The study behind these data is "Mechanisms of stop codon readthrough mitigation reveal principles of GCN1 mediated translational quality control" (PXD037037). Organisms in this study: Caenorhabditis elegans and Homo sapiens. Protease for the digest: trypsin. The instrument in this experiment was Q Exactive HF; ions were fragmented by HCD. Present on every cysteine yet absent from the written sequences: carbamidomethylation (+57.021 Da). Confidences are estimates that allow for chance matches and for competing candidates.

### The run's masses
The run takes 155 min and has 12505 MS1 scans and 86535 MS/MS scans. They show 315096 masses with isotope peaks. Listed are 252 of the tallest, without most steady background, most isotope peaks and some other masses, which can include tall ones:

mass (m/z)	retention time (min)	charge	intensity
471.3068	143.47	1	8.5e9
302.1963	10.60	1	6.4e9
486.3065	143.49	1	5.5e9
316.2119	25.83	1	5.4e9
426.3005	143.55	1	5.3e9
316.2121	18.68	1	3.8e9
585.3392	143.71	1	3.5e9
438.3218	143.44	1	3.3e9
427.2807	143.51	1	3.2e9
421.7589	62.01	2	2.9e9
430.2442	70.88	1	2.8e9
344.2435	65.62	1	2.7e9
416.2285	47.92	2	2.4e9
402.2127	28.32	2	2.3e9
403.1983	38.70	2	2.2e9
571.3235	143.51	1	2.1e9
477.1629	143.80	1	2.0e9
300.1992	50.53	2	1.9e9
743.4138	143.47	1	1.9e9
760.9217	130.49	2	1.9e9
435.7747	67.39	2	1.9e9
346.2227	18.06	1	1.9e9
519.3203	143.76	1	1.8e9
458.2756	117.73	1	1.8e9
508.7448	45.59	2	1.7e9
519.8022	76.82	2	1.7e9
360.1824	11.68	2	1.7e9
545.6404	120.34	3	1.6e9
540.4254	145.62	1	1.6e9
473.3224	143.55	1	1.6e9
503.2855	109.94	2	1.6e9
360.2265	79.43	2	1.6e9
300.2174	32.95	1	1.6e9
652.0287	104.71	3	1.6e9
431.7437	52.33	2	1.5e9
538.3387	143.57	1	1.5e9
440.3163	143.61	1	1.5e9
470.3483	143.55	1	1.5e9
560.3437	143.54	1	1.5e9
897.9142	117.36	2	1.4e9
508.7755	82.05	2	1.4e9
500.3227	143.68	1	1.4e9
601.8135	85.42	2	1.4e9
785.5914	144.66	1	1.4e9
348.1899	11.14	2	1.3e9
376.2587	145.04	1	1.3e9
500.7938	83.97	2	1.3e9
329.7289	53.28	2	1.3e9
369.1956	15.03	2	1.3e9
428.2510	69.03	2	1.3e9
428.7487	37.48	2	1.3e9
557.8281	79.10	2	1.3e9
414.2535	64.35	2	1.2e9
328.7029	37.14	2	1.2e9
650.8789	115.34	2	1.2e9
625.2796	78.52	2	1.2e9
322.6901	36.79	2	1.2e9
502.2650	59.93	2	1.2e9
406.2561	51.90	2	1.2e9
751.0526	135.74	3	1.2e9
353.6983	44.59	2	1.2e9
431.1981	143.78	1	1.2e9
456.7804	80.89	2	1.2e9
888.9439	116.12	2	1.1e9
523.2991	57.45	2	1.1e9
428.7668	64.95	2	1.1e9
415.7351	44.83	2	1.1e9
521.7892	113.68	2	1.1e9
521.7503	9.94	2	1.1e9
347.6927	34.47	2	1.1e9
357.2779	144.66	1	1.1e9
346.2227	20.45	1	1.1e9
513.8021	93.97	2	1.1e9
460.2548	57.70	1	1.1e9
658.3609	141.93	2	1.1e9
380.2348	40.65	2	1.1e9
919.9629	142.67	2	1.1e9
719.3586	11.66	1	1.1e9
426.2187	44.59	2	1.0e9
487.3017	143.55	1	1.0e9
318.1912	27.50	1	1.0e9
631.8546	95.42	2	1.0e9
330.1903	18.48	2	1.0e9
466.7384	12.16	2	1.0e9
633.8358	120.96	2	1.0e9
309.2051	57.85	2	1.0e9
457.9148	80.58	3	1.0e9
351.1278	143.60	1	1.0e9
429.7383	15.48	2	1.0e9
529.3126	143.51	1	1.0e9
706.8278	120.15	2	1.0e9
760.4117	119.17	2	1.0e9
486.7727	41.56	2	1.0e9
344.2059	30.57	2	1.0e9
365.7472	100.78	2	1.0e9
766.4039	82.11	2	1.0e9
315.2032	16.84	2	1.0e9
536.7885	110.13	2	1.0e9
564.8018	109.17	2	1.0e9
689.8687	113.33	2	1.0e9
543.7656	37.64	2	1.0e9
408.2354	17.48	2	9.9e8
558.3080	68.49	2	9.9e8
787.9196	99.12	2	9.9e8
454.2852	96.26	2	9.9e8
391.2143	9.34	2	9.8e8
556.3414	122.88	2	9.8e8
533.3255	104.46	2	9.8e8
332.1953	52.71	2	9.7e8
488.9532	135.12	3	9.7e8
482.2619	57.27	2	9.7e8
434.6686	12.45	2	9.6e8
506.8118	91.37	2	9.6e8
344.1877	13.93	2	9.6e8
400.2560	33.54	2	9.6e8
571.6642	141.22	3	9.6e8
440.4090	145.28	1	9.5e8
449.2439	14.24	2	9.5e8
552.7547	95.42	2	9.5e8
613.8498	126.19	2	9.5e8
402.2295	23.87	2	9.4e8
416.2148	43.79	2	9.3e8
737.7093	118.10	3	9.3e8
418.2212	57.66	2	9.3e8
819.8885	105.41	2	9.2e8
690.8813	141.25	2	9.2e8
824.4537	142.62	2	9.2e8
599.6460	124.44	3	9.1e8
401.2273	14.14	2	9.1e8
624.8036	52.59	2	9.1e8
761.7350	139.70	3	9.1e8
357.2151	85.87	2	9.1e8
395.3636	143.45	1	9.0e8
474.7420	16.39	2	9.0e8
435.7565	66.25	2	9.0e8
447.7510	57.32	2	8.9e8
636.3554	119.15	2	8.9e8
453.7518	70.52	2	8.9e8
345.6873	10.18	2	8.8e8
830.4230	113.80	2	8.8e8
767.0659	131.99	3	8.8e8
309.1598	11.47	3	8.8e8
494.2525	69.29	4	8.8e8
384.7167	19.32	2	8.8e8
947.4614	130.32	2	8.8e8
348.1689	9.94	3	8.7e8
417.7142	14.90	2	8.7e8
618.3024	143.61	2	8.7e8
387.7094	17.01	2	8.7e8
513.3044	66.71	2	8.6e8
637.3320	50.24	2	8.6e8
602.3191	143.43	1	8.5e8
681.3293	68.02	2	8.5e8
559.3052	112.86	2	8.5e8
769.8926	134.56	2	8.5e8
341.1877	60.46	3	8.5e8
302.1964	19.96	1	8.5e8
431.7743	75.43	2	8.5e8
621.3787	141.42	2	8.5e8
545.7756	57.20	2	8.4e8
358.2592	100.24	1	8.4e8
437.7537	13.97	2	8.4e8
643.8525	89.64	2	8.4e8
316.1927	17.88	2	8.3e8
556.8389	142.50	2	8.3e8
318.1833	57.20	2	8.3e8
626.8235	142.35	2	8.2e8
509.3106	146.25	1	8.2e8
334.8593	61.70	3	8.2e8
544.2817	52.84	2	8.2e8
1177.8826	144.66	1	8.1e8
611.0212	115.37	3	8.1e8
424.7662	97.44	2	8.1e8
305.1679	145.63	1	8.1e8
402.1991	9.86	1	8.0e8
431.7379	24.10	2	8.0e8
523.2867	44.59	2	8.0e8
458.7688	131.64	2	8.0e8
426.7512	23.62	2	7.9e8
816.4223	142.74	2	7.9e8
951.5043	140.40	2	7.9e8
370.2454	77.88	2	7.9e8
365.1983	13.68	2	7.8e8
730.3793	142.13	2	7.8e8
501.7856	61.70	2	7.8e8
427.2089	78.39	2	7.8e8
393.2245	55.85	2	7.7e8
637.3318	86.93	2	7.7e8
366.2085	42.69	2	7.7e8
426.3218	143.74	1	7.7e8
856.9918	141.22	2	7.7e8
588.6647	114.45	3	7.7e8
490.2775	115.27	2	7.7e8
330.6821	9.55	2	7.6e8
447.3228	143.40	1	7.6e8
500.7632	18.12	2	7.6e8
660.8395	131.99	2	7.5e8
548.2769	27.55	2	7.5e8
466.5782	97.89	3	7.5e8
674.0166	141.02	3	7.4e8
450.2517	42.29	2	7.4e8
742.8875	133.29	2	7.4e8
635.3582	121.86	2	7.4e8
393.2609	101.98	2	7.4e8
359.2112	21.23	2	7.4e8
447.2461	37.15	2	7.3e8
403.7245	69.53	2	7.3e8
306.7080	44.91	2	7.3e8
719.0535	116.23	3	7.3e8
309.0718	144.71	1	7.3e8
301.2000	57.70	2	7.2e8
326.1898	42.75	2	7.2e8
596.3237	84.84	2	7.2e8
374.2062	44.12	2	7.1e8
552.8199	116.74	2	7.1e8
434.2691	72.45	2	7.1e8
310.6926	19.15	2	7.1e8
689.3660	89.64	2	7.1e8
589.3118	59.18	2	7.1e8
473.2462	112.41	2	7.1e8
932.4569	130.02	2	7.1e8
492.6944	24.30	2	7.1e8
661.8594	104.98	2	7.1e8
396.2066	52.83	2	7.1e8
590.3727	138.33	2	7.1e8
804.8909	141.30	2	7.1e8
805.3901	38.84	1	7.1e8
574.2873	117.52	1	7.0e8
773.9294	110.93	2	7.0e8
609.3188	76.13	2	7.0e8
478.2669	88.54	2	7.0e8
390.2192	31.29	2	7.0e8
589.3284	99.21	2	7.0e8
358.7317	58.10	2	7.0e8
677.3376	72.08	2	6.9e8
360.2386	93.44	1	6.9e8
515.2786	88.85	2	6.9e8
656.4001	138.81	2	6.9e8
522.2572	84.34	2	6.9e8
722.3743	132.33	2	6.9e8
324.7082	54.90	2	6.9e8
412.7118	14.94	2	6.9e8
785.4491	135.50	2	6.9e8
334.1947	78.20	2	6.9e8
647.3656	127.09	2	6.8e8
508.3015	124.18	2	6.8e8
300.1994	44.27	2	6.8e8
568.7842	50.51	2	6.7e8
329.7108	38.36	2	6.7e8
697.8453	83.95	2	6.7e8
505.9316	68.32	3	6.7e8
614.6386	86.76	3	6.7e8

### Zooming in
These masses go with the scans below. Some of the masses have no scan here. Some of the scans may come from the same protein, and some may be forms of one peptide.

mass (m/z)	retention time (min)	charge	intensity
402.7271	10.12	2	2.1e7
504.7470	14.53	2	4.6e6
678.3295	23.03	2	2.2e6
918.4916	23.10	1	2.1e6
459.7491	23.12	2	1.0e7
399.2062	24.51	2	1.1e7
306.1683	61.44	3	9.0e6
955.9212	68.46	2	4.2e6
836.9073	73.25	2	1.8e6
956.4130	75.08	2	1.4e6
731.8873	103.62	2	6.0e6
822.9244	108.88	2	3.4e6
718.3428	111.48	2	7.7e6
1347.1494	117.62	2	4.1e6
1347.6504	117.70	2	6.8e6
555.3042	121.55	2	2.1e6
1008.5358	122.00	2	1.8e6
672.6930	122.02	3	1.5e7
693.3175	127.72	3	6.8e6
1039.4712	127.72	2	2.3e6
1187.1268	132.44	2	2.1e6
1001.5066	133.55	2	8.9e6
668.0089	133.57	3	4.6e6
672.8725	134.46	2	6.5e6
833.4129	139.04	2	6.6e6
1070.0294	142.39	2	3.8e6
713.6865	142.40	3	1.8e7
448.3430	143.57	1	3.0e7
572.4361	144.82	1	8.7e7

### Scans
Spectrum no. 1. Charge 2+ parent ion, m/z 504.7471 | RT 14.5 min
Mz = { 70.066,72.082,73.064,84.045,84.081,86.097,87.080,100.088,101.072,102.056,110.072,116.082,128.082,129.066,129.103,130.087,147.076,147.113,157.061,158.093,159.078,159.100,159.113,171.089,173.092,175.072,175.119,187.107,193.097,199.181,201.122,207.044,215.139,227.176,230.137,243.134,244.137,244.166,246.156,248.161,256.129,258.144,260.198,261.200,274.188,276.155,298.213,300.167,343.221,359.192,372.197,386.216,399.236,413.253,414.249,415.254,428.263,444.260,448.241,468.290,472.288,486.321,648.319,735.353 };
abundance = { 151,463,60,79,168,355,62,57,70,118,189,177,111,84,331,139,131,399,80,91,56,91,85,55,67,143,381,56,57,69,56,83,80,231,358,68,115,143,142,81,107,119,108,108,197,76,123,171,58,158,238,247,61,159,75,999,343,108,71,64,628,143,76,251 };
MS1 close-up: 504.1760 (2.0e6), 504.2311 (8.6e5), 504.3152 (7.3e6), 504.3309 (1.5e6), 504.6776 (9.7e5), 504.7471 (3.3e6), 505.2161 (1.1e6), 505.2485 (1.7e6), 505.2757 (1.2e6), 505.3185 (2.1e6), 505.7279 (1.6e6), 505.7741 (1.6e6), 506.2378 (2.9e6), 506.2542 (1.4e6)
Sequence: SSVSAETAEK
How sure: 99%
From: RUN domain-containing protein (cup-14, K8ESM7)
Fragment matches: 147.113 is y1; 276.155 is y2; 448.241 is y4; 648.319 is y6; 735.353 is y7; 175.072 is b2; 129.103 is y1-H2O; 130.087 is y1-NH3; 258.144 is y2-H2O; 157.061 is b2-H2O; 256.129 is b3-H2O; 147.076 is a2; 72.082 is imm V; 84.045 is imm E-H2O; 84.081 is imm K-NH3; 102.056 is imm E

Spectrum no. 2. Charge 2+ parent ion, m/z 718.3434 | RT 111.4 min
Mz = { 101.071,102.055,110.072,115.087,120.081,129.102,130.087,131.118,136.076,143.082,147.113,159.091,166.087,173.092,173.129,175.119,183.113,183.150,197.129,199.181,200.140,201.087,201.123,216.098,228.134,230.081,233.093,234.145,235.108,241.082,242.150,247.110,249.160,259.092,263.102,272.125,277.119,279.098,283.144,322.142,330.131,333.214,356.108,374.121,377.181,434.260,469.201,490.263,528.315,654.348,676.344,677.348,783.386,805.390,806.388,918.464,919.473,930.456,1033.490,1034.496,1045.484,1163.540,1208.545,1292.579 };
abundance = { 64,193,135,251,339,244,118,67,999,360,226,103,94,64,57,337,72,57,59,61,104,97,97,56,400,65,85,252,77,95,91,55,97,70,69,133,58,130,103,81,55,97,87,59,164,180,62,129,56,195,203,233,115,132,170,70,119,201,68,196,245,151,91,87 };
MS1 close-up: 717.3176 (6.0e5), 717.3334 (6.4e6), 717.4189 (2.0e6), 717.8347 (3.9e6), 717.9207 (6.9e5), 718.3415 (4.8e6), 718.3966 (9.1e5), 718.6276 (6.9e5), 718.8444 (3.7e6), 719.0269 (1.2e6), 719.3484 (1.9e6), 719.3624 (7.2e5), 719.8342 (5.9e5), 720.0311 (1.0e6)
Sequence: GGLYDFEGYTVSK
How sure: 99%
From: Mitotic chromosome and X-chromosome-associated protein mix-1 (mix-1, Q09591)
Fragment matches: 147.113 is y1; 234.145 is y2; 333.214 is y3; 434.260 is y4; 654.348 is y6; 783.386 is y7; 930.456 is y8; 1045.484 is y9; 1208.545 is y10; 228.134 is b3; 129.102 is y1-H2O; 130.087 is y1-NH3; 200.140 is a3; 322.142 is GYT internal; 102.055 is imm E; 120.081 is imm F; 136.076 is imm Y

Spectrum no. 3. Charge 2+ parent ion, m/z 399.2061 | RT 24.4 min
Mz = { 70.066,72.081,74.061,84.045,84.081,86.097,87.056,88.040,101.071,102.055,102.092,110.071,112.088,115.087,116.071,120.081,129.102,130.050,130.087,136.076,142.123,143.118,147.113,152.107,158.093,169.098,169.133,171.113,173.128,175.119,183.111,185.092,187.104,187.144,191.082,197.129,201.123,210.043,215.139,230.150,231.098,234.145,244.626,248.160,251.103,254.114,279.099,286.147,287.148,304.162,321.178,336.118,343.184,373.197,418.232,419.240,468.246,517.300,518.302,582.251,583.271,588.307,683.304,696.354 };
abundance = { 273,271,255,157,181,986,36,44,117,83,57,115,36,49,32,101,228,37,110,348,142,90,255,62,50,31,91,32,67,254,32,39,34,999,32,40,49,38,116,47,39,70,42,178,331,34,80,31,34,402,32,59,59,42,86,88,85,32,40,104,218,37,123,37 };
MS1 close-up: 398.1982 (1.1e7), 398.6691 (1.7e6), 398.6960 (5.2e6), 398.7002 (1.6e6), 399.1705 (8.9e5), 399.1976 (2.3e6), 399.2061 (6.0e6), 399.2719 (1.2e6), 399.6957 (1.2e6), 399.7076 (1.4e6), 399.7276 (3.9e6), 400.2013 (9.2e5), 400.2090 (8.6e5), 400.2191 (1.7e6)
Sequence: TLDGYTK
How sure: 85%
Could also be: other, probability 15%
From: Alanine--tRNA ligase, cytoplasmic (aars-2, O01541)
Fragment matches: 147.113 is y1; 248.160 is y2; 468.246 is y4; 583.271 is y5; 696.354 is y6; 215.139 is b2; 129.102 is y1-H2O; 130.087 is y1-NH3; 230.150 is y2-H2O; 197.129 is b2-H2O; 74.061 is a1; 187.144 is a2; 336.118 is DGY internal; 84.081 is imm K-NH3; 86.097 is imm L/I; 88.040 is imm D; 136.076 is imm Y

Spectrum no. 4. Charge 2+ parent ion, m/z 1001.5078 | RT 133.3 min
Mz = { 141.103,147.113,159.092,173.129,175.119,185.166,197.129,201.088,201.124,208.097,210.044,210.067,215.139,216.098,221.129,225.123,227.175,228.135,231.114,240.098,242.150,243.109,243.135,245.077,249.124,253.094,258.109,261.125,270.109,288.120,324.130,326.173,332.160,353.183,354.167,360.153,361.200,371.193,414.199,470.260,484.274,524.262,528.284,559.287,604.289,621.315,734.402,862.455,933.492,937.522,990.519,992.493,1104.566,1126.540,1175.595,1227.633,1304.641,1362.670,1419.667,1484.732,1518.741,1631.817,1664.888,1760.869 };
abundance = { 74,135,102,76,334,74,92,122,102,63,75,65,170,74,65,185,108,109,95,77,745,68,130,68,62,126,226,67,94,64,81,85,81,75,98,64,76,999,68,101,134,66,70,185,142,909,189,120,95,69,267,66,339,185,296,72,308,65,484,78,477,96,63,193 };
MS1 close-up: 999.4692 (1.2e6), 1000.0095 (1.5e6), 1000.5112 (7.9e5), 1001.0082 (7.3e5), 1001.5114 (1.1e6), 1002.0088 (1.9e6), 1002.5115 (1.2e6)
Sequence: IQEIVDEANGAQLPYWR
How sure: 99%
From: Alanine--tRNA ligase, cytoplasmic (aars-2, O01541)
Fragment matches: 175.119 is y1; 361.200 is y2; 524.262 is y3; 621.315 is y4; 734.402 is y5; 862.455 is y6; 933.492 is y7; 990.519 is y8; 1104.566 is y9; 1175.595 is y10; 1304.641 is y11; 1419.667 is y12; 1518.741 is y13; 1631.817 is y14; 1760.869 is y15; 242.150 is b2; 371.193 is b3; 484.274 is b4; 604.289 is y4-NH3; 225.123 is b2-NH3; 353.183 is b3-H2O; 354.167 is b3-NH3; 992.493 is p-H2O²⁺; 201.088 is EA internal; 215.139 is EI-CO internal; 240.098 is QE-H2O internal; 243.109 is ANG internal; 243.135 is EI internal; 245.077 is DE internal; 258.109 is QE internal; 261.125 is PY internal; 470.260 is QEIV internal; 159.092 is imm W

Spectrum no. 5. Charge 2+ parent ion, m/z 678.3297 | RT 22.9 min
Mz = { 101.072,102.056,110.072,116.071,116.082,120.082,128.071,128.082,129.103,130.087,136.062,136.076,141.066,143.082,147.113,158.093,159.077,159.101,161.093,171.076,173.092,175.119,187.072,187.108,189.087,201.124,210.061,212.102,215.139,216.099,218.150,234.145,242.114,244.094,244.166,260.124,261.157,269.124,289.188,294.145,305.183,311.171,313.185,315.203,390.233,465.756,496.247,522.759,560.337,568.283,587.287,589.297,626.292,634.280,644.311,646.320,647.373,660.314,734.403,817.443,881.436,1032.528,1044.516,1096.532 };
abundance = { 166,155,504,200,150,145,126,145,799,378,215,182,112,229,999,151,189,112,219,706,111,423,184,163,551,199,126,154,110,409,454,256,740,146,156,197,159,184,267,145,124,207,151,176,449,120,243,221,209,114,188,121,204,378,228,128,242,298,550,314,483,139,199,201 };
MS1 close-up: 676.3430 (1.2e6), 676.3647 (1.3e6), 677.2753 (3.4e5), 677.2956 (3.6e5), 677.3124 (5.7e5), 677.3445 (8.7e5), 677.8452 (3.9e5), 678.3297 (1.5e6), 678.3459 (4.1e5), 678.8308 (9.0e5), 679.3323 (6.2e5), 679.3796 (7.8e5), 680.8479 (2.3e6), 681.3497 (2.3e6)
Sequence: STASQM(+15.99)SSGITAAK
How sure: 99%
From: Mitotic chromosome and X-chromosome-associated protein mix-1 (mix-1, Q09591)
Fragment matches: 147.113 is y1; 218.150 is y2; 289.188 is y3; 390.233 is y4; 560.337 is y6; 647.373 is y7; 734.403 is y8; 881.436 is y9; 1096.532 is y11; 189.087 is b2; 260.124 is b3; 129.103 is y1-H2O; 130.087 is y1-NH3; 201.124 is y2-NH3; 817.443 is y9-CH4SO; 496.247 is y10-H2O²⁺; 1032.528 is y11-CH4SO; 626.292 is y13-NH3²⁺; 171.076 is b2-H2O; 242.114 is b3-H2O; 161.093 is a2; 141.066 is AS-H2O internal; 143.082 is AA internal; 159.077 is AS internal; 173.092 is TA internal; 215.139 is IT internal; 216.099 is SQ internal; 101.072 is imm Q

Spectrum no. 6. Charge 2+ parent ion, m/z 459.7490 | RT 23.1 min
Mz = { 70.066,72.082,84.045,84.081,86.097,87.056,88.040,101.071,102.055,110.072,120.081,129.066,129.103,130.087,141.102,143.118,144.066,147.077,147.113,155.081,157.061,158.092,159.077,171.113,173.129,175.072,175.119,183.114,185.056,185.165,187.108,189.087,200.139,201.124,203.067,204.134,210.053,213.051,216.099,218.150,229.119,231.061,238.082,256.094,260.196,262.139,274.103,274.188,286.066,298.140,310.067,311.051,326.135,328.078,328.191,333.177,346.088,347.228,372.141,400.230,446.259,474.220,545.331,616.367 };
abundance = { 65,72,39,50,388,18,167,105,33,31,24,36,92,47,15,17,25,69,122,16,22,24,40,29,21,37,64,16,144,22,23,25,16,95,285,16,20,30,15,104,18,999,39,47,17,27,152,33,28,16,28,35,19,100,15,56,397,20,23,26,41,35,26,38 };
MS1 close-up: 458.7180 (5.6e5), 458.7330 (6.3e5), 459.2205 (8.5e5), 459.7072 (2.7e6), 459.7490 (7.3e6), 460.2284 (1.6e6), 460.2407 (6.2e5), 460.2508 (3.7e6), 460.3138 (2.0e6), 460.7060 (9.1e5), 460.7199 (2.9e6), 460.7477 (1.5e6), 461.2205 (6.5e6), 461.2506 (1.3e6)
Sequence: SSQAVIDAK
How sure: 99%
From: DUF3810 domain-containing protein (C23H3.2, H2KYX4)
Fragment matches: 147.113 is y1; 218.150 is y2; 333.177 is y3; 446.259 is y4; 545.331 is y5; 616.367 is y6; 175.072 is b2; 129.103 is y1-H2O; 130.087 is y1-NH3; 200.139 is y2-H2O; 201.124 is y2-NH3; 157.061 is b2-H2O; 147.077 is a2; 72.082 is imm V; 84.045 is imm Q-NH3; 84.081 is imm K-NH3; 86.097 is imm L/I; 88.040 is imm D; 101.071 is imm Q

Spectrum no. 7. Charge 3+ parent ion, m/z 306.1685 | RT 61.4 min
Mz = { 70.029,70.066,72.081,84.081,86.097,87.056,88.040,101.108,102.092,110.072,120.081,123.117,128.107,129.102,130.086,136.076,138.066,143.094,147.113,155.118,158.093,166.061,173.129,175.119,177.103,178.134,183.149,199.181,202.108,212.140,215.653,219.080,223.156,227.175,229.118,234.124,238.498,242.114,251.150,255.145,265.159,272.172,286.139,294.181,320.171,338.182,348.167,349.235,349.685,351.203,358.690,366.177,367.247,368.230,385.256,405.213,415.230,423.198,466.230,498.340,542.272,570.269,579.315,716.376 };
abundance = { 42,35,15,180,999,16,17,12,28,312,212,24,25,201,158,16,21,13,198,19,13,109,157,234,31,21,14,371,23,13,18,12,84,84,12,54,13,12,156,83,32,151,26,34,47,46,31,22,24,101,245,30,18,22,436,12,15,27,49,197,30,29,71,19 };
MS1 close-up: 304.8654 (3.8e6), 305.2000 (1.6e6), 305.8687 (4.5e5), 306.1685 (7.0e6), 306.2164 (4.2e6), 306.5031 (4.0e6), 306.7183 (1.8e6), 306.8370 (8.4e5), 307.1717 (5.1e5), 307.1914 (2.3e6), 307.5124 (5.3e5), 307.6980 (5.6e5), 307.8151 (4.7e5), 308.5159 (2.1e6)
Sequence: SIHLDGFK
How sure: 99%
From: Mitotic chromosome and X-chromosome-associated protein mix-1 (mix-1, Q09591)
Fragment matches: 147.113 is y1; 294.181 is y2; 351.203 is y3; 466.230 is y4; 579.315 is y5; 716.376 is y6; 358.690 is y6²⁺; 415.230 is y7²⁺; 338.182 is b3; 129.102 is y1-H2O; 130.086 is y1-NH3; 349.685 is y6-H2O²⁺; 320.171 is b3-H2O; 173.129 is a2; 223.156 is IH-CO internal; 229.118 is LD internal; 251.150 is IH internal; 286.139 is LDG internal; 366.177 is HLD internal; 423.198 is HLDG internal; 84.081 is imm K-NH3; 86.097 is imm L/I; 88.040 is imm D; 101.108 is imm K; 110.072 is imm H; 120.081 is imm F

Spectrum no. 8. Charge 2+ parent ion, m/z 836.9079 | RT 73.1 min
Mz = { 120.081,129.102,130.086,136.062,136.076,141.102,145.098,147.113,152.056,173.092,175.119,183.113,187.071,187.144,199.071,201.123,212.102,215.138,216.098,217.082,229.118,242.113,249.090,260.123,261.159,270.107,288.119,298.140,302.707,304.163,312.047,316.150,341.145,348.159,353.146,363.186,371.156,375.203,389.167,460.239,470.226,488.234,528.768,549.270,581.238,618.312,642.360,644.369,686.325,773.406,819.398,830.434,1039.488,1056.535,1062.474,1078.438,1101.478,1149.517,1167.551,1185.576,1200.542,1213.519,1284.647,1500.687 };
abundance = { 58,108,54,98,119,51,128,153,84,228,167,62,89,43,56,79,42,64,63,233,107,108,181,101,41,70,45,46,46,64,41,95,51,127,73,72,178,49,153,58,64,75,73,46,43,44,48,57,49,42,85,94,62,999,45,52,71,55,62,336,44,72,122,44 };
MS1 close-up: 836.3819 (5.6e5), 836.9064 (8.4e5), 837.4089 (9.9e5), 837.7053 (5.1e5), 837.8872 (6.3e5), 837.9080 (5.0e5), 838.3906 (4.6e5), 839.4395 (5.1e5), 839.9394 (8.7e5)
Sequence: TASEVEPEGELQVER
How sure: 99%
From: RUN domain-containing protein (cup-14, K8ESM7)
Fragment matches: 175.119 is y1; 304.163 is y2; 644.369 is y5; 773.406 is y6; 830.434 is y7; 1056.535 is y9; 528.768 is y9²⁺; 1185.576 is y10; 1284.647 is y11; 173.092 is b2; 260.123 is b3; 389.167 is b4; 488.234 is b5; 1167.551 is y10-H2O; 242.113 is b3-H2O; 371.156 is b4-H2O; 470.226 is b5-H2O; 145.098 is a2; 460.239 is a5; 187.071 is EG internal; 199.071 is SE-H2O internal; 201.123 is EV-CO internal; 217.082 is SE internal; 229.118 is EV internal; 270.107 is ASE-H2O internal; 288.119 is ASE internal; 298.140 is SEV-H2O internal; 316.150 is SEV internal

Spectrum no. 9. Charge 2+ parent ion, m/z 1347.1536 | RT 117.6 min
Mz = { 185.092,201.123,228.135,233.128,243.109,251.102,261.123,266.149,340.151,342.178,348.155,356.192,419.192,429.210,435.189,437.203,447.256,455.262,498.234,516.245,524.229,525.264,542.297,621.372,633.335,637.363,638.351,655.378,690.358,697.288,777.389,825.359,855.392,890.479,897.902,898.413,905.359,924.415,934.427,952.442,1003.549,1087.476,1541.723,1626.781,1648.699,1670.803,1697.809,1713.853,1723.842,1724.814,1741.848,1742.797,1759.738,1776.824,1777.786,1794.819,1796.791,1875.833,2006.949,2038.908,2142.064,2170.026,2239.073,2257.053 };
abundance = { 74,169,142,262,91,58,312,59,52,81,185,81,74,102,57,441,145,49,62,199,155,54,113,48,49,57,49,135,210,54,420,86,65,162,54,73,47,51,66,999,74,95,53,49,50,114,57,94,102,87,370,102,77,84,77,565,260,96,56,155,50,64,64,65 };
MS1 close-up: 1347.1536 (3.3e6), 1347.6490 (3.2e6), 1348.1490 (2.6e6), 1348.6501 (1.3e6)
Sequence: TVVQNIYVQTNDHGTAPPAYSPYSA
How sure: 90%
From: UPF0057 membrane protein ZK632.10 (ZK632.10, P34655)
Fragment matches: 340.151 is y3; 437.203 is y4; 524.229 is y5; 855.392 is y8; 952.442 is y9; 1648.699 is y16; 1875.833 is y18; 2038.908 is y19; 201.123 is b2; 542.297 is b5; 655.378 is b6; 1670.803 is b15; 1741.848 is b16; 2170.026 is b20; 2257.053 is b21; 419.192 is y4-H2O; 934.427 is y9-H2O; 1759.738 is y17-NH3; 525.264 is b5-NH3; 637.363 is b6-H2O; 638.351 is b6-NH3; 1723.842 is b16-H2O; 1724.814 is b16-NH3; 2239.073 is b21-H2O; 1713.853 is a16; 2142.064 is a20; 185.092 is SP internal; 228.135 is VQ internal; 233.128 is PY-CO internal; 243.109 is QN internal; 251.102 is YS internal; 261.123 is PY internal; 266.149 is APP internal; 342.178 is VQN internal; 348.155 is YSP internal; 356.192 is QNI internal; 429.210 is PPAY internal; 435.189 is SPYS internal; 455.262 is VQNI internal; 516.245 is PPAYS internal

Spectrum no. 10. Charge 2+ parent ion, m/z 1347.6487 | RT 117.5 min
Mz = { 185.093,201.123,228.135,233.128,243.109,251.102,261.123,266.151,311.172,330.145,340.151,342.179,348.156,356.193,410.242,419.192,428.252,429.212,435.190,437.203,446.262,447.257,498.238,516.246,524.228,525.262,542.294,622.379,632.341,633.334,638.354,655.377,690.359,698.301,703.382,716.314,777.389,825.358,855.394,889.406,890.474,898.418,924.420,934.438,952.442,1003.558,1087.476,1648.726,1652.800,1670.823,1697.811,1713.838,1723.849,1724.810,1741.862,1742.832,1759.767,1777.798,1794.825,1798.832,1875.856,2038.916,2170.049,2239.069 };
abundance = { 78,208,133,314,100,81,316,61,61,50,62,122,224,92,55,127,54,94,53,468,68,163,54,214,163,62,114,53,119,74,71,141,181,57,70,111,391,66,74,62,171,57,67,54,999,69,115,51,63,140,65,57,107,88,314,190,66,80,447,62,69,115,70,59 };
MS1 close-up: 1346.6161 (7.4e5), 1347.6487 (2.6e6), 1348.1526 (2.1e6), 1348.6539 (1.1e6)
Sequence: TVVQNIYVQTNDHGTAPPAYSPYSA isolated at M+1
How sure: 99%
From: UPF0057 membrane protein ZK632.10 (ZK632.10, P34655)
Fragment matches: 340.151 is y3; 437.203 is y4; 855.394 is y8; 952.442 is y9; 1648.726 is y16; 1875.856 is y18; 2038.916 is y19; 201.123 is b2; 428.252 is b4; 542.294 is b5; 655.377 is b6; 1670.823 is b15; 1741.862 is b16; 2170.049 is b20; 419.192 is y4-H2O; 934.438 is y9-H2O; 1759.767 is y17-NH3; 410.242 is b4-H2O; 525.262 is b5-NH3; 638.354 is b6-NH3; 1652.800 is b15-H2O; 1723.849 is b16-H2O; 2239.069 is b21-H2O; 185.093 is SP internal; 228.135 is VQ internal; 233.128 is PY-CO internal; 243.109 is QN internal; 251.102 is YS internal; 261.123 is PY internal; 266.151 is APP internal; 330.145 is YSP-H2O internal; 342.179 is VQN internal; 348.156 is YSP internal; 356.193 is QNI internal; 429.212 is PPAY internal; 435.190 is SPYS internal; 516.246 is PPAYS internal

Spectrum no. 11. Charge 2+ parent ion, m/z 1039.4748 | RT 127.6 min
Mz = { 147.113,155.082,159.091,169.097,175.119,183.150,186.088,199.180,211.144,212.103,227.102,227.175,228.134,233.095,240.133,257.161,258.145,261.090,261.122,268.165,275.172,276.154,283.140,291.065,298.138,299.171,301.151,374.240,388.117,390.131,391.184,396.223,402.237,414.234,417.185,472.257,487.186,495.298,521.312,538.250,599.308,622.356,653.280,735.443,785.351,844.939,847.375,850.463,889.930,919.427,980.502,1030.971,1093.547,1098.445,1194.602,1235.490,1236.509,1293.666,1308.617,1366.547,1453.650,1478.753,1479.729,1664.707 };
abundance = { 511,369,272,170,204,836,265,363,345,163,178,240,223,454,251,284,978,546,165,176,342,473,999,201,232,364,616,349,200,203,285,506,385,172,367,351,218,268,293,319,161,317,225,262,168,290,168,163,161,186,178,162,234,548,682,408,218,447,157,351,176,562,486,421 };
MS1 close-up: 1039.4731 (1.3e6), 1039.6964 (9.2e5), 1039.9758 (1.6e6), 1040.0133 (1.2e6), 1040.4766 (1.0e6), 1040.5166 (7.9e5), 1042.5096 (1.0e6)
Sequence: ATQIGQIMHGMEQDFDEK
How sure: 99%
From: EF-hand domain-containing protein (pat-10, G5EF37)
Fragment matches: 147.113 is y1; 276.154 is y2; 391.184 is y3; 538.250 is y4; 653.280 is y5; 1098.445 is y9; 1235.490 is y10; 1366.547 is y11; 1664.707 is y14; 301.151 is b3; 414.234 is b4; 599.308 is b6; 980.502 is b9; 258.145 is y2-H2O; 155.082 is b2-H2O; 283.140 is b3-H2O; 396.223 is b4-H2O; 1030.971 is p-NH3²⁺; 299.171 is QIG internal

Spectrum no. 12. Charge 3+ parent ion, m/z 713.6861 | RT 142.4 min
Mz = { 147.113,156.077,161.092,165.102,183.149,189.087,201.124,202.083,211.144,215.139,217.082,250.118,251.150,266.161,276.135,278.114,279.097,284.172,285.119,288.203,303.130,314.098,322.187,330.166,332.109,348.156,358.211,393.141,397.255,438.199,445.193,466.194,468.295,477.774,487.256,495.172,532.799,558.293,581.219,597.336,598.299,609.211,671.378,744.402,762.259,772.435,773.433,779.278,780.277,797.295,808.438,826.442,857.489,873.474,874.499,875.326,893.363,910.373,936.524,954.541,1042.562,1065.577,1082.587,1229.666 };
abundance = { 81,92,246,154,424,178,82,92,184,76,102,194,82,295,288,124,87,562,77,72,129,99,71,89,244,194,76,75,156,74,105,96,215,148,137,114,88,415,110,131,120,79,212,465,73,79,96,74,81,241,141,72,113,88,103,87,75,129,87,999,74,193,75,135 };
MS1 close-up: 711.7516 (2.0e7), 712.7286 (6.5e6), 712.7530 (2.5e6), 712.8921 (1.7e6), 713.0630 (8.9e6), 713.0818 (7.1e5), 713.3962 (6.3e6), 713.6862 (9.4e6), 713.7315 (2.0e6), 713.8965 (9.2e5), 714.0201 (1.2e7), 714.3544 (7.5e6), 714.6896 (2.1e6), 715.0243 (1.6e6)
Sequence: TSNYDTDIFQPIFEAIHK
How sure: 99%
From: Alanine--tRNA ligase, cytoplasmic (aars-2, O01541)
Fragment matches: 147.113 is y1; 284.172 is y2; 397.255 is y3; 468.295 is y4; 597.336 is y5; 744.402 is y6; 857.489 is y7; 954.541 is y8; 477.774 is y8²⁺; 1229.666 is y10; 189.087 is b2; 303.130 is b3; 466.194 is b4; 581.219 is b5; 797.295 is b7; 910.373 is b8; 266.161 is y2-H2O; 936.524 is y8-H2O; 1065.577 is y9-NH3; 532.799 is y9-H2O²⁺; 285.119 is b3-H2O; 779.278 is b7-H2O; 161.092 is a2; 438.199 is a4; 183.149 is PI-CO internal; 202.083 is SN internal; 211.144 is PI internal; 217.082 is DT internal; 250.118 is NY-CO internal; 251.150 is IH internal; 276.135 is FQ internal; 278.114 is NY internal; 279.097 is YD internal; 314.098 is DTD-H2O internal; 322.187 is AIH internal; 330.166 is TDI internal; 332.109 is DTD internal; 348.156 is FEA internal; 358.211 is PIF internal; 393.141 is NYD internal; 445.193 is DTDI internal; 487.256 is PIFE internal; 495.172 is YDTD internal; 558.293 is PIFEA internal; 671.378 is PIFEAI internal

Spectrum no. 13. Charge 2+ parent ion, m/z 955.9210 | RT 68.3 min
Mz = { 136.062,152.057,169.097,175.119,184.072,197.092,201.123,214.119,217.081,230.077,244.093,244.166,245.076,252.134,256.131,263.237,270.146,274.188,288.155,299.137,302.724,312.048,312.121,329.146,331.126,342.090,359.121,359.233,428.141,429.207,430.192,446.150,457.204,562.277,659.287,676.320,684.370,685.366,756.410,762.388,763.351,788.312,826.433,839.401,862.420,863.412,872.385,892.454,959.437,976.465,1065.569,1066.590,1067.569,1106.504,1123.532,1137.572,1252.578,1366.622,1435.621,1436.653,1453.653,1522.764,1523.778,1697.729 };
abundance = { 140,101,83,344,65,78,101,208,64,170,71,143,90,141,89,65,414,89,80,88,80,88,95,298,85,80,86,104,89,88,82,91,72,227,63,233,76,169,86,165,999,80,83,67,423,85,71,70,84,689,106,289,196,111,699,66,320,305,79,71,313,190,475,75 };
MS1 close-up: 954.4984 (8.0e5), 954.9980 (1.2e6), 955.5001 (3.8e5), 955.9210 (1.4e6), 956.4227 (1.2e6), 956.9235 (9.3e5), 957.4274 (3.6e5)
Sequence: VNDESNEFNVSNCQVR
How sure: 99%
From: Alanine--tRNA ligase, cytoplasmic (aars-2, O01541)
Fragment matches: 175.119 is y1; 274.188 is y2; 562.277 is y4; 676.320 is y5; 763.351 is y6; 862.420 is y7; 976.465 is y8; 1123.532 is y9; 1252.578 is y10; 1366.622 is y11; 1453.653 is y12; 1697.729 is y14; 214.119 is b2; 329.146 is b3; 788.312 is b7; 659.287 is y5-NH3; 959.437 is y8-NH3; 1106.504 is y9-NH3; 197.092 is b2-NH3; 312.121 is b3-NH3; 217.081 is ES internal; 230.077 is ND internal; 244.093 is NE internal; 245.076 is DE internal; 331.126 is ESN internal; 359.121 is NDE internal; 446.150 is NDES internal

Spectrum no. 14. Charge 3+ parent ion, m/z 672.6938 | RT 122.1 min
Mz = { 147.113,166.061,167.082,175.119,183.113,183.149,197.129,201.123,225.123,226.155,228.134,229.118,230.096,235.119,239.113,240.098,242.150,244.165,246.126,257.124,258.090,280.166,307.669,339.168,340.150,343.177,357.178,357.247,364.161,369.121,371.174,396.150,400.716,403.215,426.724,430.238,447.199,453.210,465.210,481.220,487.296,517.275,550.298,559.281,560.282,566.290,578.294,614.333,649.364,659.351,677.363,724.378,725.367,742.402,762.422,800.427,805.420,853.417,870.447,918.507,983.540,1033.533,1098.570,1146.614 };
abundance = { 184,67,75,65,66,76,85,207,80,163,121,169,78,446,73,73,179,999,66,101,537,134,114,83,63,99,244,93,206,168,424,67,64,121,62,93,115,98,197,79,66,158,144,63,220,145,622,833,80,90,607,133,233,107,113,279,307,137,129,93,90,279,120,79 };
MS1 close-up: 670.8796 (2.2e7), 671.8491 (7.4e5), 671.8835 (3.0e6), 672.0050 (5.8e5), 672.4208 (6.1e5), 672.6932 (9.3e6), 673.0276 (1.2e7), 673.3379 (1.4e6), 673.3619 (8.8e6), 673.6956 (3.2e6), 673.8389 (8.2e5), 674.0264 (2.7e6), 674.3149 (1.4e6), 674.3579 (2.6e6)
Sequence: PHETLVQLDLQQPCIPK
How sure: 99%
From: DUF3810 domain-containing protein (C23H3.2, H2KYX4)
Fragment matches: 147.113 is y1; 244.165 is y2; 357.247 is y3; 517.275 is y4; 614.333 is y5; 307.669 is y5²⁺; 870.447 is y7; 983.540 is y8; 1098.570 is y9; 235.119 is b2; 364.161 is b3; 465.210 is b4; 578.294 is b5; 677.363 is b6; 805.420 is b7; 403.215 is b7²⁺; 918.507 is b8; 1033.533 is b9; 1146.614 is b10; 226.155 is y2-H2O; 725.367 is y6-NH3; 853.417 is y7-NH3; 447.199 is b4-H2O; 560.282 is b5-H2O; 659.351 is b6-H2O; 550.298 is a5; 649.364 is a6; 201.123 is LD-CO internal; 228.134 is VQ internal; 229.118 is LD internal; 230.096 is PC-CO internal; 242.150 is QL internal; 257.124 is QQ internal; 258.090 is PC internal; 357.178 is QLD internal; 371.174 is PCI internal

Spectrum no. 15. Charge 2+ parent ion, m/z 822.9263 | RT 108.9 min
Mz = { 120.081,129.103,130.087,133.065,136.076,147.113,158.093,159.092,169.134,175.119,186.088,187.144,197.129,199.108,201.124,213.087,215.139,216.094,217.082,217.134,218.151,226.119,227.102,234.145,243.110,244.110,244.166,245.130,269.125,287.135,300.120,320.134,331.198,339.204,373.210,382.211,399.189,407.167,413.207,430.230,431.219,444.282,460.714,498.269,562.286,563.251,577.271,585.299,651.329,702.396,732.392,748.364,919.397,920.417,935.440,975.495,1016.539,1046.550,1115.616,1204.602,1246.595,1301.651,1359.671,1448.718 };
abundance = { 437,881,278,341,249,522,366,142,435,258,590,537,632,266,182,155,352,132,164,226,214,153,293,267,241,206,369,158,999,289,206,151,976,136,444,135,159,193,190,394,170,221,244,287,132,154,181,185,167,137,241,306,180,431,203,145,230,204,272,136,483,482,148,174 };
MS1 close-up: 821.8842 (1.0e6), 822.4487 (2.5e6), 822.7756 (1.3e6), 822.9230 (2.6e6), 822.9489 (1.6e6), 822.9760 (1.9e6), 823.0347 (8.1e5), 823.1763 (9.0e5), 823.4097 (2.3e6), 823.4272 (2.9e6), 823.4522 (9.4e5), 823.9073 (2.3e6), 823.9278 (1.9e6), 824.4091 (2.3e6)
Sequence: VPFPTQNIYSPPER
How sure: 99%
From: DUF3810 domain-containing protein (C23H3.2, H2KYX4)
Fragment matches: 175.119 is y1; 498.269 is y4; 585.299 is y5; 748.364 is y6; 975.495 is y8; 1204.602 is y10; 1301.651 is y11; 651.329 is y11²⁺; 1448.718 is y12; 197.129 is b2; 158.093 is y1-NH3; 287.135 is y2-NH3; 169.134 is a2; 120.081 is imm F; 136.076 is imm Y

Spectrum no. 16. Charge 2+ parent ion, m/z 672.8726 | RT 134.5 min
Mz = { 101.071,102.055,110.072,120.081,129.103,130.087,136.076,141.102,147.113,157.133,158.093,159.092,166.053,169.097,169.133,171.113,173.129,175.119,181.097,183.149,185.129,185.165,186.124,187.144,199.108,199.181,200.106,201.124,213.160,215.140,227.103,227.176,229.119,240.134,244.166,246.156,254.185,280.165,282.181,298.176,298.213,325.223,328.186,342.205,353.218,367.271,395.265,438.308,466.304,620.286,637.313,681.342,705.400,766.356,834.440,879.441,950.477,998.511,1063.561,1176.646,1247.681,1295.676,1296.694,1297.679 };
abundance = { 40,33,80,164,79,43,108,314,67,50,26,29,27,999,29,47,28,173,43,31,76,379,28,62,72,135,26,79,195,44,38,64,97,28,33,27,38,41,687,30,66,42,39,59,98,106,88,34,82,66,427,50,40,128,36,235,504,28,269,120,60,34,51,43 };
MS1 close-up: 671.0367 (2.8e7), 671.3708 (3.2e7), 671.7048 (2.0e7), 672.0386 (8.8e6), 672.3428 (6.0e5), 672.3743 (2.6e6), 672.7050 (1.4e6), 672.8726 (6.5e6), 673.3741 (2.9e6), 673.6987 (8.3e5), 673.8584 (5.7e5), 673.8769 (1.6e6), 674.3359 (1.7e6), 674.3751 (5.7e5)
Sequence: PALIALEPMYAR
How sure: 99%
From: Mitotic chromosome and X-chromosome-associated protein mix-1 (mix-1, Q09591)
Fragment matches: 175.119 is y1; 246.156 is y2; 637.313 is y5; 766.356 is y6; 879.441 is y7; 950.477 is y8; 1063.561 is y9; 1176.646 is y10; 1247.681 is y11; 169.097 is b2; 282.181 is b3; 395.265 is b4; 466.304 is b5; 158.093 is y1-NH3; 620.286 is y5-NH3; 141.102 is a2; 254.185 is a3; 367.271 is a4; 438.308 is a5; 157.133 is AL-CO internal; 185.129 is AL internal; 199.108 is EP-CO internal; 199.181 is LI-CO internal; 227.103 is EP internal; 227.176 is LI internal; 298.213 is ALI internal; 102.055 is imm E; 136.076 is imm Y

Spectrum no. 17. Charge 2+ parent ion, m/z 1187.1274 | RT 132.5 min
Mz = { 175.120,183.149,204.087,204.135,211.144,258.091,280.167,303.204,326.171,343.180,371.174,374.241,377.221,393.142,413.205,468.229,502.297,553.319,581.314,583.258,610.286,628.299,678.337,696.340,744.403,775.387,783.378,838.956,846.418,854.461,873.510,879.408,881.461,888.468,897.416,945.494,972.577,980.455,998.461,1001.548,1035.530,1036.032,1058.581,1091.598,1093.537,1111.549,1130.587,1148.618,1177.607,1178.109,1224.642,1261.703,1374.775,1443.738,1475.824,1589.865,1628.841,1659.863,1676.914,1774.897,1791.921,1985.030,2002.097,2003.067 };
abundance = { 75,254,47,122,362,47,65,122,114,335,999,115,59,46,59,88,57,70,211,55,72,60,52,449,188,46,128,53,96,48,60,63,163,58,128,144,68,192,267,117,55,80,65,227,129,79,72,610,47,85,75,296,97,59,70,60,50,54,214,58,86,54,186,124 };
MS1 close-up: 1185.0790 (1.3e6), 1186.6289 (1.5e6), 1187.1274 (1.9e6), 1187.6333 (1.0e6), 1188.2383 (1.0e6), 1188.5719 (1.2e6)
Sequence: EHLAMMERILGPIPQHMIQK isolated at M+1
How sure: 25%
Could also be: other, probability 75%
From: Dual specificity protein kinase CLK4 (CLK4, Q9HAZ1, Homo sapiens), if the peptide is right
Fragment matches: 881.461 is y7; 1091.598 is y9; 1148.618 is y10; 1261.703 is y11; 1374.775 is y12; 998.461 is b8; 1111.549 is b9; 1224.642 is b10; 1985.030 is b17; 980.455 is b8-H2O; 1093.537 is b9-H2O; 1177.607 is p-H2O²⁺; 1178.109 is p-NH3²⁺

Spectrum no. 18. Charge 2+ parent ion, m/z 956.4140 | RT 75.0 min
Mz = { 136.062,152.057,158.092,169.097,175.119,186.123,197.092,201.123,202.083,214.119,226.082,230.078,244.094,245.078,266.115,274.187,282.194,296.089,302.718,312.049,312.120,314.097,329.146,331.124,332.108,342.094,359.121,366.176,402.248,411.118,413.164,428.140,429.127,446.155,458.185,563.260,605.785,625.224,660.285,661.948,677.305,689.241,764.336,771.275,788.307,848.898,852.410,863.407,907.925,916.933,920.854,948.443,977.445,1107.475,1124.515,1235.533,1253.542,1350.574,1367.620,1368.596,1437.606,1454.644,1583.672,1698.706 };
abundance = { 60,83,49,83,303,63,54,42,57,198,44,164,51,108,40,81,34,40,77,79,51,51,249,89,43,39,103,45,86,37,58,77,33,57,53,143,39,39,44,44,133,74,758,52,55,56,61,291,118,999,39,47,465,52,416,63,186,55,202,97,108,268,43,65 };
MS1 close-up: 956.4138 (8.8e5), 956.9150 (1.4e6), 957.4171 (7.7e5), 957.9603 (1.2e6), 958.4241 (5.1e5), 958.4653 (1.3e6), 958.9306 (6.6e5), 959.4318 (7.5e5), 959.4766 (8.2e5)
Compared with scan 13, this peptide measures about 0.99 Da heavier. The peaks in common include scan 13's b2, b3, b7, y1 and y2. Moved by the same mass: scan 13's y4 to 563.260, y5 to 677.305, y6 to 764.336, y7 to 863.407, y8 to 977.445.
Sequence: VNDESNEFNVSNCQ(+0.98)VR
How sure: 80%
Could also be: VNDESNEFNVSN(+0.98)CQVR, probability 20%
The site of the modification is ambiguous.
From: Alanine--tRNA ligase, cytoplasmic (aars-2, O01541)
Fragment matches for the leading candidate: 175.119 is y1; 274.187 is y2; 563.260 is y4; 677.305 is y5; 764.336 is y6; 863.407 is y7; 977.445 is y8; 1124.515 is y9; 1454.644 is y12; 1583.672 is y13; 1698.706 is y14; 214.119 is b2; 329.146 is b3; 458.185 is b4; 788.307 is b7; 158.092 is y1-NH3; 660.285 is y5-NH3; 1350.574 is y11-NH3; 1437.606 is y12-NH3; 197.092 is b2-NH3; 312.120 is b3-NH3; 771.275 is b7-NH3; 186.123 is a2; 202.083 is SN internal; 226.082 is NE-H2O internal; 230.078 is ND internal; 244.094 is NE internal; 245.078 is DE internal; 314.097 is DES-H2O internal; 331.124 is ESN internal; 332.108 is DES internal; 359.121 is NDE internal; 446.155 is NDES internal

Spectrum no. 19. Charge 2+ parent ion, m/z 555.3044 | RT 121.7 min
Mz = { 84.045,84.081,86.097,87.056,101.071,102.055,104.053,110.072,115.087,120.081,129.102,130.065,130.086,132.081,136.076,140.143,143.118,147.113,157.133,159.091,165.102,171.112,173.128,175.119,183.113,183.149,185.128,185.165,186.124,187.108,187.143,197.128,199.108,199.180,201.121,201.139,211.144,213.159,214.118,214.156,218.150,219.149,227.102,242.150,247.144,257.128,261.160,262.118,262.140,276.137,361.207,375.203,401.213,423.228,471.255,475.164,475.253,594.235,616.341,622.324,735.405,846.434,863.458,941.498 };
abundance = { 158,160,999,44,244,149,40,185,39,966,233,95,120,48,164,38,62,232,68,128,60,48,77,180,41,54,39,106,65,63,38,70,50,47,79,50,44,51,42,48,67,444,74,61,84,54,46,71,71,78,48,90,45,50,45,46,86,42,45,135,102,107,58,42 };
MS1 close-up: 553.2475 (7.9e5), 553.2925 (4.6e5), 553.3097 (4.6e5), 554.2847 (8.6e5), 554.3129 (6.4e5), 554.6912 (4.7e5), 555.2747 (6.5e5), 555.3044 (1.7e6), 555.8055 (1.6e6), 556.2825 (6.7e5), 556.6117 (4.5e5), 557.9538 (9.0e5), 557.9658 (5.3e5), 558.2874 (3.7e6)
Sequence: VFQLFNVDK
How sure: 99%
From: WD repeat-containing protein fzy-1 (fzy-1, Q09373)
Fragment matches: 147.113 is y1; 262.140 is y2; 361.207 is y3; 475.253 is y4; 622.324 is y5; 735.405 is y6; 863.458 is y7; 247.144 is b2; 375.203 is b3; 129.102 is y1-H2O; 130.086 is y1-NH3; 846.434 is y7-NH3; 423.228 is y7-H2O²⁺; 471.255 is b4-NH3; 219.149 is a2; 186.124 is NV-CO internal; 214.118 is NV internal; 214.156 is QL-CO internal; 242.150 is QL internal; 261.160 is LF internal; 262.118 is FN internal; 276.137 is FQ internal; 84.045 is imm Q-NH3; 84.081 is imm K-NH3; 86.097 is imm L/I; 87.056 is imm N; 101.071 is imm Q; 120.081 is imm F

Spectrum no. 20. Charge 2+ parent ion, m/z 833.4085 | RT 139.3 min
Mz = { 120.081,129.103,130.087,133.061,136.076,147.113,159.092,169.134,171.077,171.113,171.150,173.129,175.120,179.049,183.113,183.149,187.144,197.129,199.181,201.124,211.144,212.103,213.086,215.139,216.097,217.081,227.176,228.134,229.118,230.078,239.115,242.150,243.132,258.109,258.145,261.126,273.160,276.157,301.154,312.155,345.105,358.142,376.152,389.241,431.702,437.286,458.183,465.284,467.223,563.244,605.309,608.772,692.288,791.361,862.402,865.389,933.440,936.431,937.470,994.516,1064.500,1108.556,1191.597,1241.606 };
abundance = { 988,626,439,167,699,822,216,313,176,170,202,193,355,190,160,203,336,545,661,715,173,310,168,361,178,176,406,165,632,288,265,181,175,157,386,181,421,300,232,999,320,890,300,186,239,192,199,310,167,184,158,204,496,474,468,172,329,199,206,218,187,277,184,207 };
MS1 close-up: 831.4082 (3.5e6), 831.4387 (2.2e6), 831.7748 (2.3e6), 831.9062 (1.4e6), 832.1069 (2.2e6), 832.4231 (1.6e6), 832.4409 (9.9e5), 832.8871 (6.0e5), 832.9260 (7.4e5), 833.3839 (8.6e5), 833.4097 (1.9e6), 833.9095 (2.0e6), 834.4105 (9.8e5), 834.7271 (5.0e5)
Sequence: EVM(+15.99)LLQATVEEMEK
How sure: 99%
From: Mitotic chromosome and X-chromosome-associated protein mix-1 (mix-1, Q09591)
Fragment matches: 147.113 is y1; 276.157 is y2; 865.389 is y7; 936.431 is y8; 1064.500 is y9; 229.118 is b2; 376.152 is b3; 129.103 is y1-H2O; 130.087 is y1-NH3; 258.145 is y2-H2O; 312.155 is b3-CH4SO; 358.142 is b3-H2O; 1241.606 is b11-H2O; 201.124 is a2

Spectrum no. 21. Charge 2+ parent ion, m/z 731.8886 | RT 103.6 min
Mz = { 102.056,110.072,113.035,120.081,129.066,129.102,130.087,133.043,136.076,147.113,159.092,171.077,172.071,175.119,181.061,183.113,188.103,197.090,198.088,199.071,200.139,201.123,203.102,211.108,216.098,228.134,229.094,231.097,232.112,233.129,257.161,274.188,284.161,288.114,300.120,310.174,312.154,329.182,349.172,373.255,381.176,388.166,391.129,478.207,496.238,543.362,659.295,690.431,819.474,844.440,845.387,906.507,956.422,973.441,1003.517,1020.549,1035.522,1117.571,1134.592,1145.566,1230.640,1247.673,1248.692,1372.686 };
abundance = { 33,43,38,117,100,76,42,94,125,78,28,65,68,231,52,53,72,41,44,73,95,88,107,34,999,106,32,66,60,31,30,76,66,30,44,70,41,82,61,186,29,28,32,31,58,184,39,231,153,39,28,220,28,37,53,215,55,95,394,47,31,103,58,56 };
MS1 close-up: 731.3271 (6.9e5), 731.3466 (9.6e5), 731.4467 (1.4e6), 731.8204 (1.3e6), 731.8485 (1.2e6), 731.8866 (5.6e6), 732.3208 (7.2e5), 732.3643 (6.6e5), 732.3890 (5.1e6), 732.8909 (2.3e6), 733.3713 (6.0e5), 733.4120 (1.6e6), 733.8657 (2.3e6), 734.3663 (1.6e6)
Sequence: TNINNSEFGIVVR
How sure: 99%
From: Mitotic chromosome and X-chromosome-associated protein mix-1 (mix-1, Q09591)
Fragment matches: 175.119 is y1; 274.188 is y2; 373.255 is y3; 543.362 is y5; 690.431 is y6; 819.474 is y7; 906.507 is y8; 1020.549 is y9; 1134.592 is y10; 1247.673 is y11; 216.098 is b2; 329.182 is b3; 257.161 is y2-NH3; 1003.517 is y9-NH3; 1117.571 is y10-NH3; 1230.640 is y11-NH3; 198.088 is b2-H2O; 199.071 is b2-NH3; 312.154 is b3-NH3; 188.103 is a2; 200.139 is NI-CO internal; 228.134 is NI internal; 229.094 is NN internal; 102.056 is imm E; 120.081 is imm F

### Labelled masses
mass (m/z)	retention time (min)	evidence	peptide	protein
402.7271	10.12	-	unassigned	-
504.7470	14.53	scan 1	SSVSAETAEK	cup-14
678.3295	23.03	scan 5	STASQM(+15.99)SSGITAAK	mix-1
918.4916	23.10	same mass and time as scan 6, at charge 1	SSQAVIDAK	C23H3.2
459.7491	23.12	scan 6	SSQAVIDAK	C23H3.2
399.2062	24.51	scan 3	TLDGYTK	aars-2
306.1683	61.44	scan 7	SIHLDGFK	mix-1
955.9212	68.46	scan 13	VNDESNEFNVSNCQVR	aars-2
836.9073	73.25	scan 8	TASEVEPEGELQVER	cup-14
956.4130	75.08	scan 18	VNDESNEFNVSNCQ(+0.98)VR (site uncertain)	aars-2
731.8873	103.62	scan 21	TNINNSEFGIVVR	mix-1
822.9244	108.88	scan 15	VPFPTQNIYSPPER	C23H3.2
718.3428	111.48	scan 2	GGLYDFEGYTVSK	mix-1
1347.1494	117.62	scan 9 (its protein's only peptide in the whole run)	TVVQNIYVQTNDHGTAPPAYSPYSA	ZK632.10 (rests on one peptide)
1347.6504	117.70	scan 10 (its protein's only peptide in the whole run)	TVVQNIYVQTNDHGTAPPAYSPYSA isolated at M+1	ZK632.10 (rests on one peptide)
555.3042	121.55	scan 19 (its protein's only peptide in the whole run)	VFQLFNVDK	fzy-1 (rests on one peptide)
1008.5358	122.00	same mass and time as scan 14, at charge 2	PHETLVQLDLQQPCIPK	C23H3.2
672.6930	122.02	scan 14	PHETLVQLDLQQPCIPK	C23H3.2
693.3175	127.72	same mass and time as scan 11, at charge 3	ATQIGQIMHGMEQDFDEK	pat-10
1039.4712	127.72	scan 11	ATQIGQIMHGMEQDFDEK	pat-10
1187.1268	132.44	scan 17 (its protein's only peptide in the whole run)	EHLAMMERILGPIPQHMIQK isolated at M+1 (only a guess)	CLK4, if the peptide is right (rests on one peptide)
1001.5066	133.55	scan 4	IQEIVDEANGAQLPYWR	aars-2
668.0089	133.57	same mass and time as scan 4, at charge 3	IQEIVDEANGAQLPYWR	aars-2
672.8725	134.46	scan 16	PALIALEPMYAR	mix-1
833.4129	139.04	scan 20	EVM(+15.99)LLQATVEEMEK	mix-1
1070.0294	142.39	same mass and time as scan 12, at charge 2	TSNYDTDIFQPIFEAIHK	aars-2
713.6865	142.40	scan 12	TSNYDTDIFQPIFEAIHK	aars-2
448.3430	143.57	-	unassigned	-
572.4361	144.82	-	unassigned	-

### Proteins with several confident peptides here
- Scans 1 and 8: 2 peptides of RUN domain-containing protein (cup-14, K8ESM7). These scans cover residues 463-477 and 691-700 of its 955 residues.
- Scans 2, 5, 7, 16, 20 and 21: 6 peptides of Mitotic chromosome and X-chromosome-associated protein mix-1 (mix-1, Q09591). These scans cover residues 5-12, 406-419, 688-699, 746-758, 833-846 and 967-979 of its 1244 residues.
- Scans 3, 4, 12, 13 and 18: 4 peptides of Alanine--tRNA ligase, cytoplasmic (aars-2, O01541). These scans cover residues 255-272, 555-570, 802-818 and 832-838 of its 968 residues.
- Scans 6, 14 and 15: 3 peptides of DUF3810 domain-containing protein (C23H3.2, H2KYX4). These scans cover residues 16-24, 257-273 and 329-342 of its 349 residues.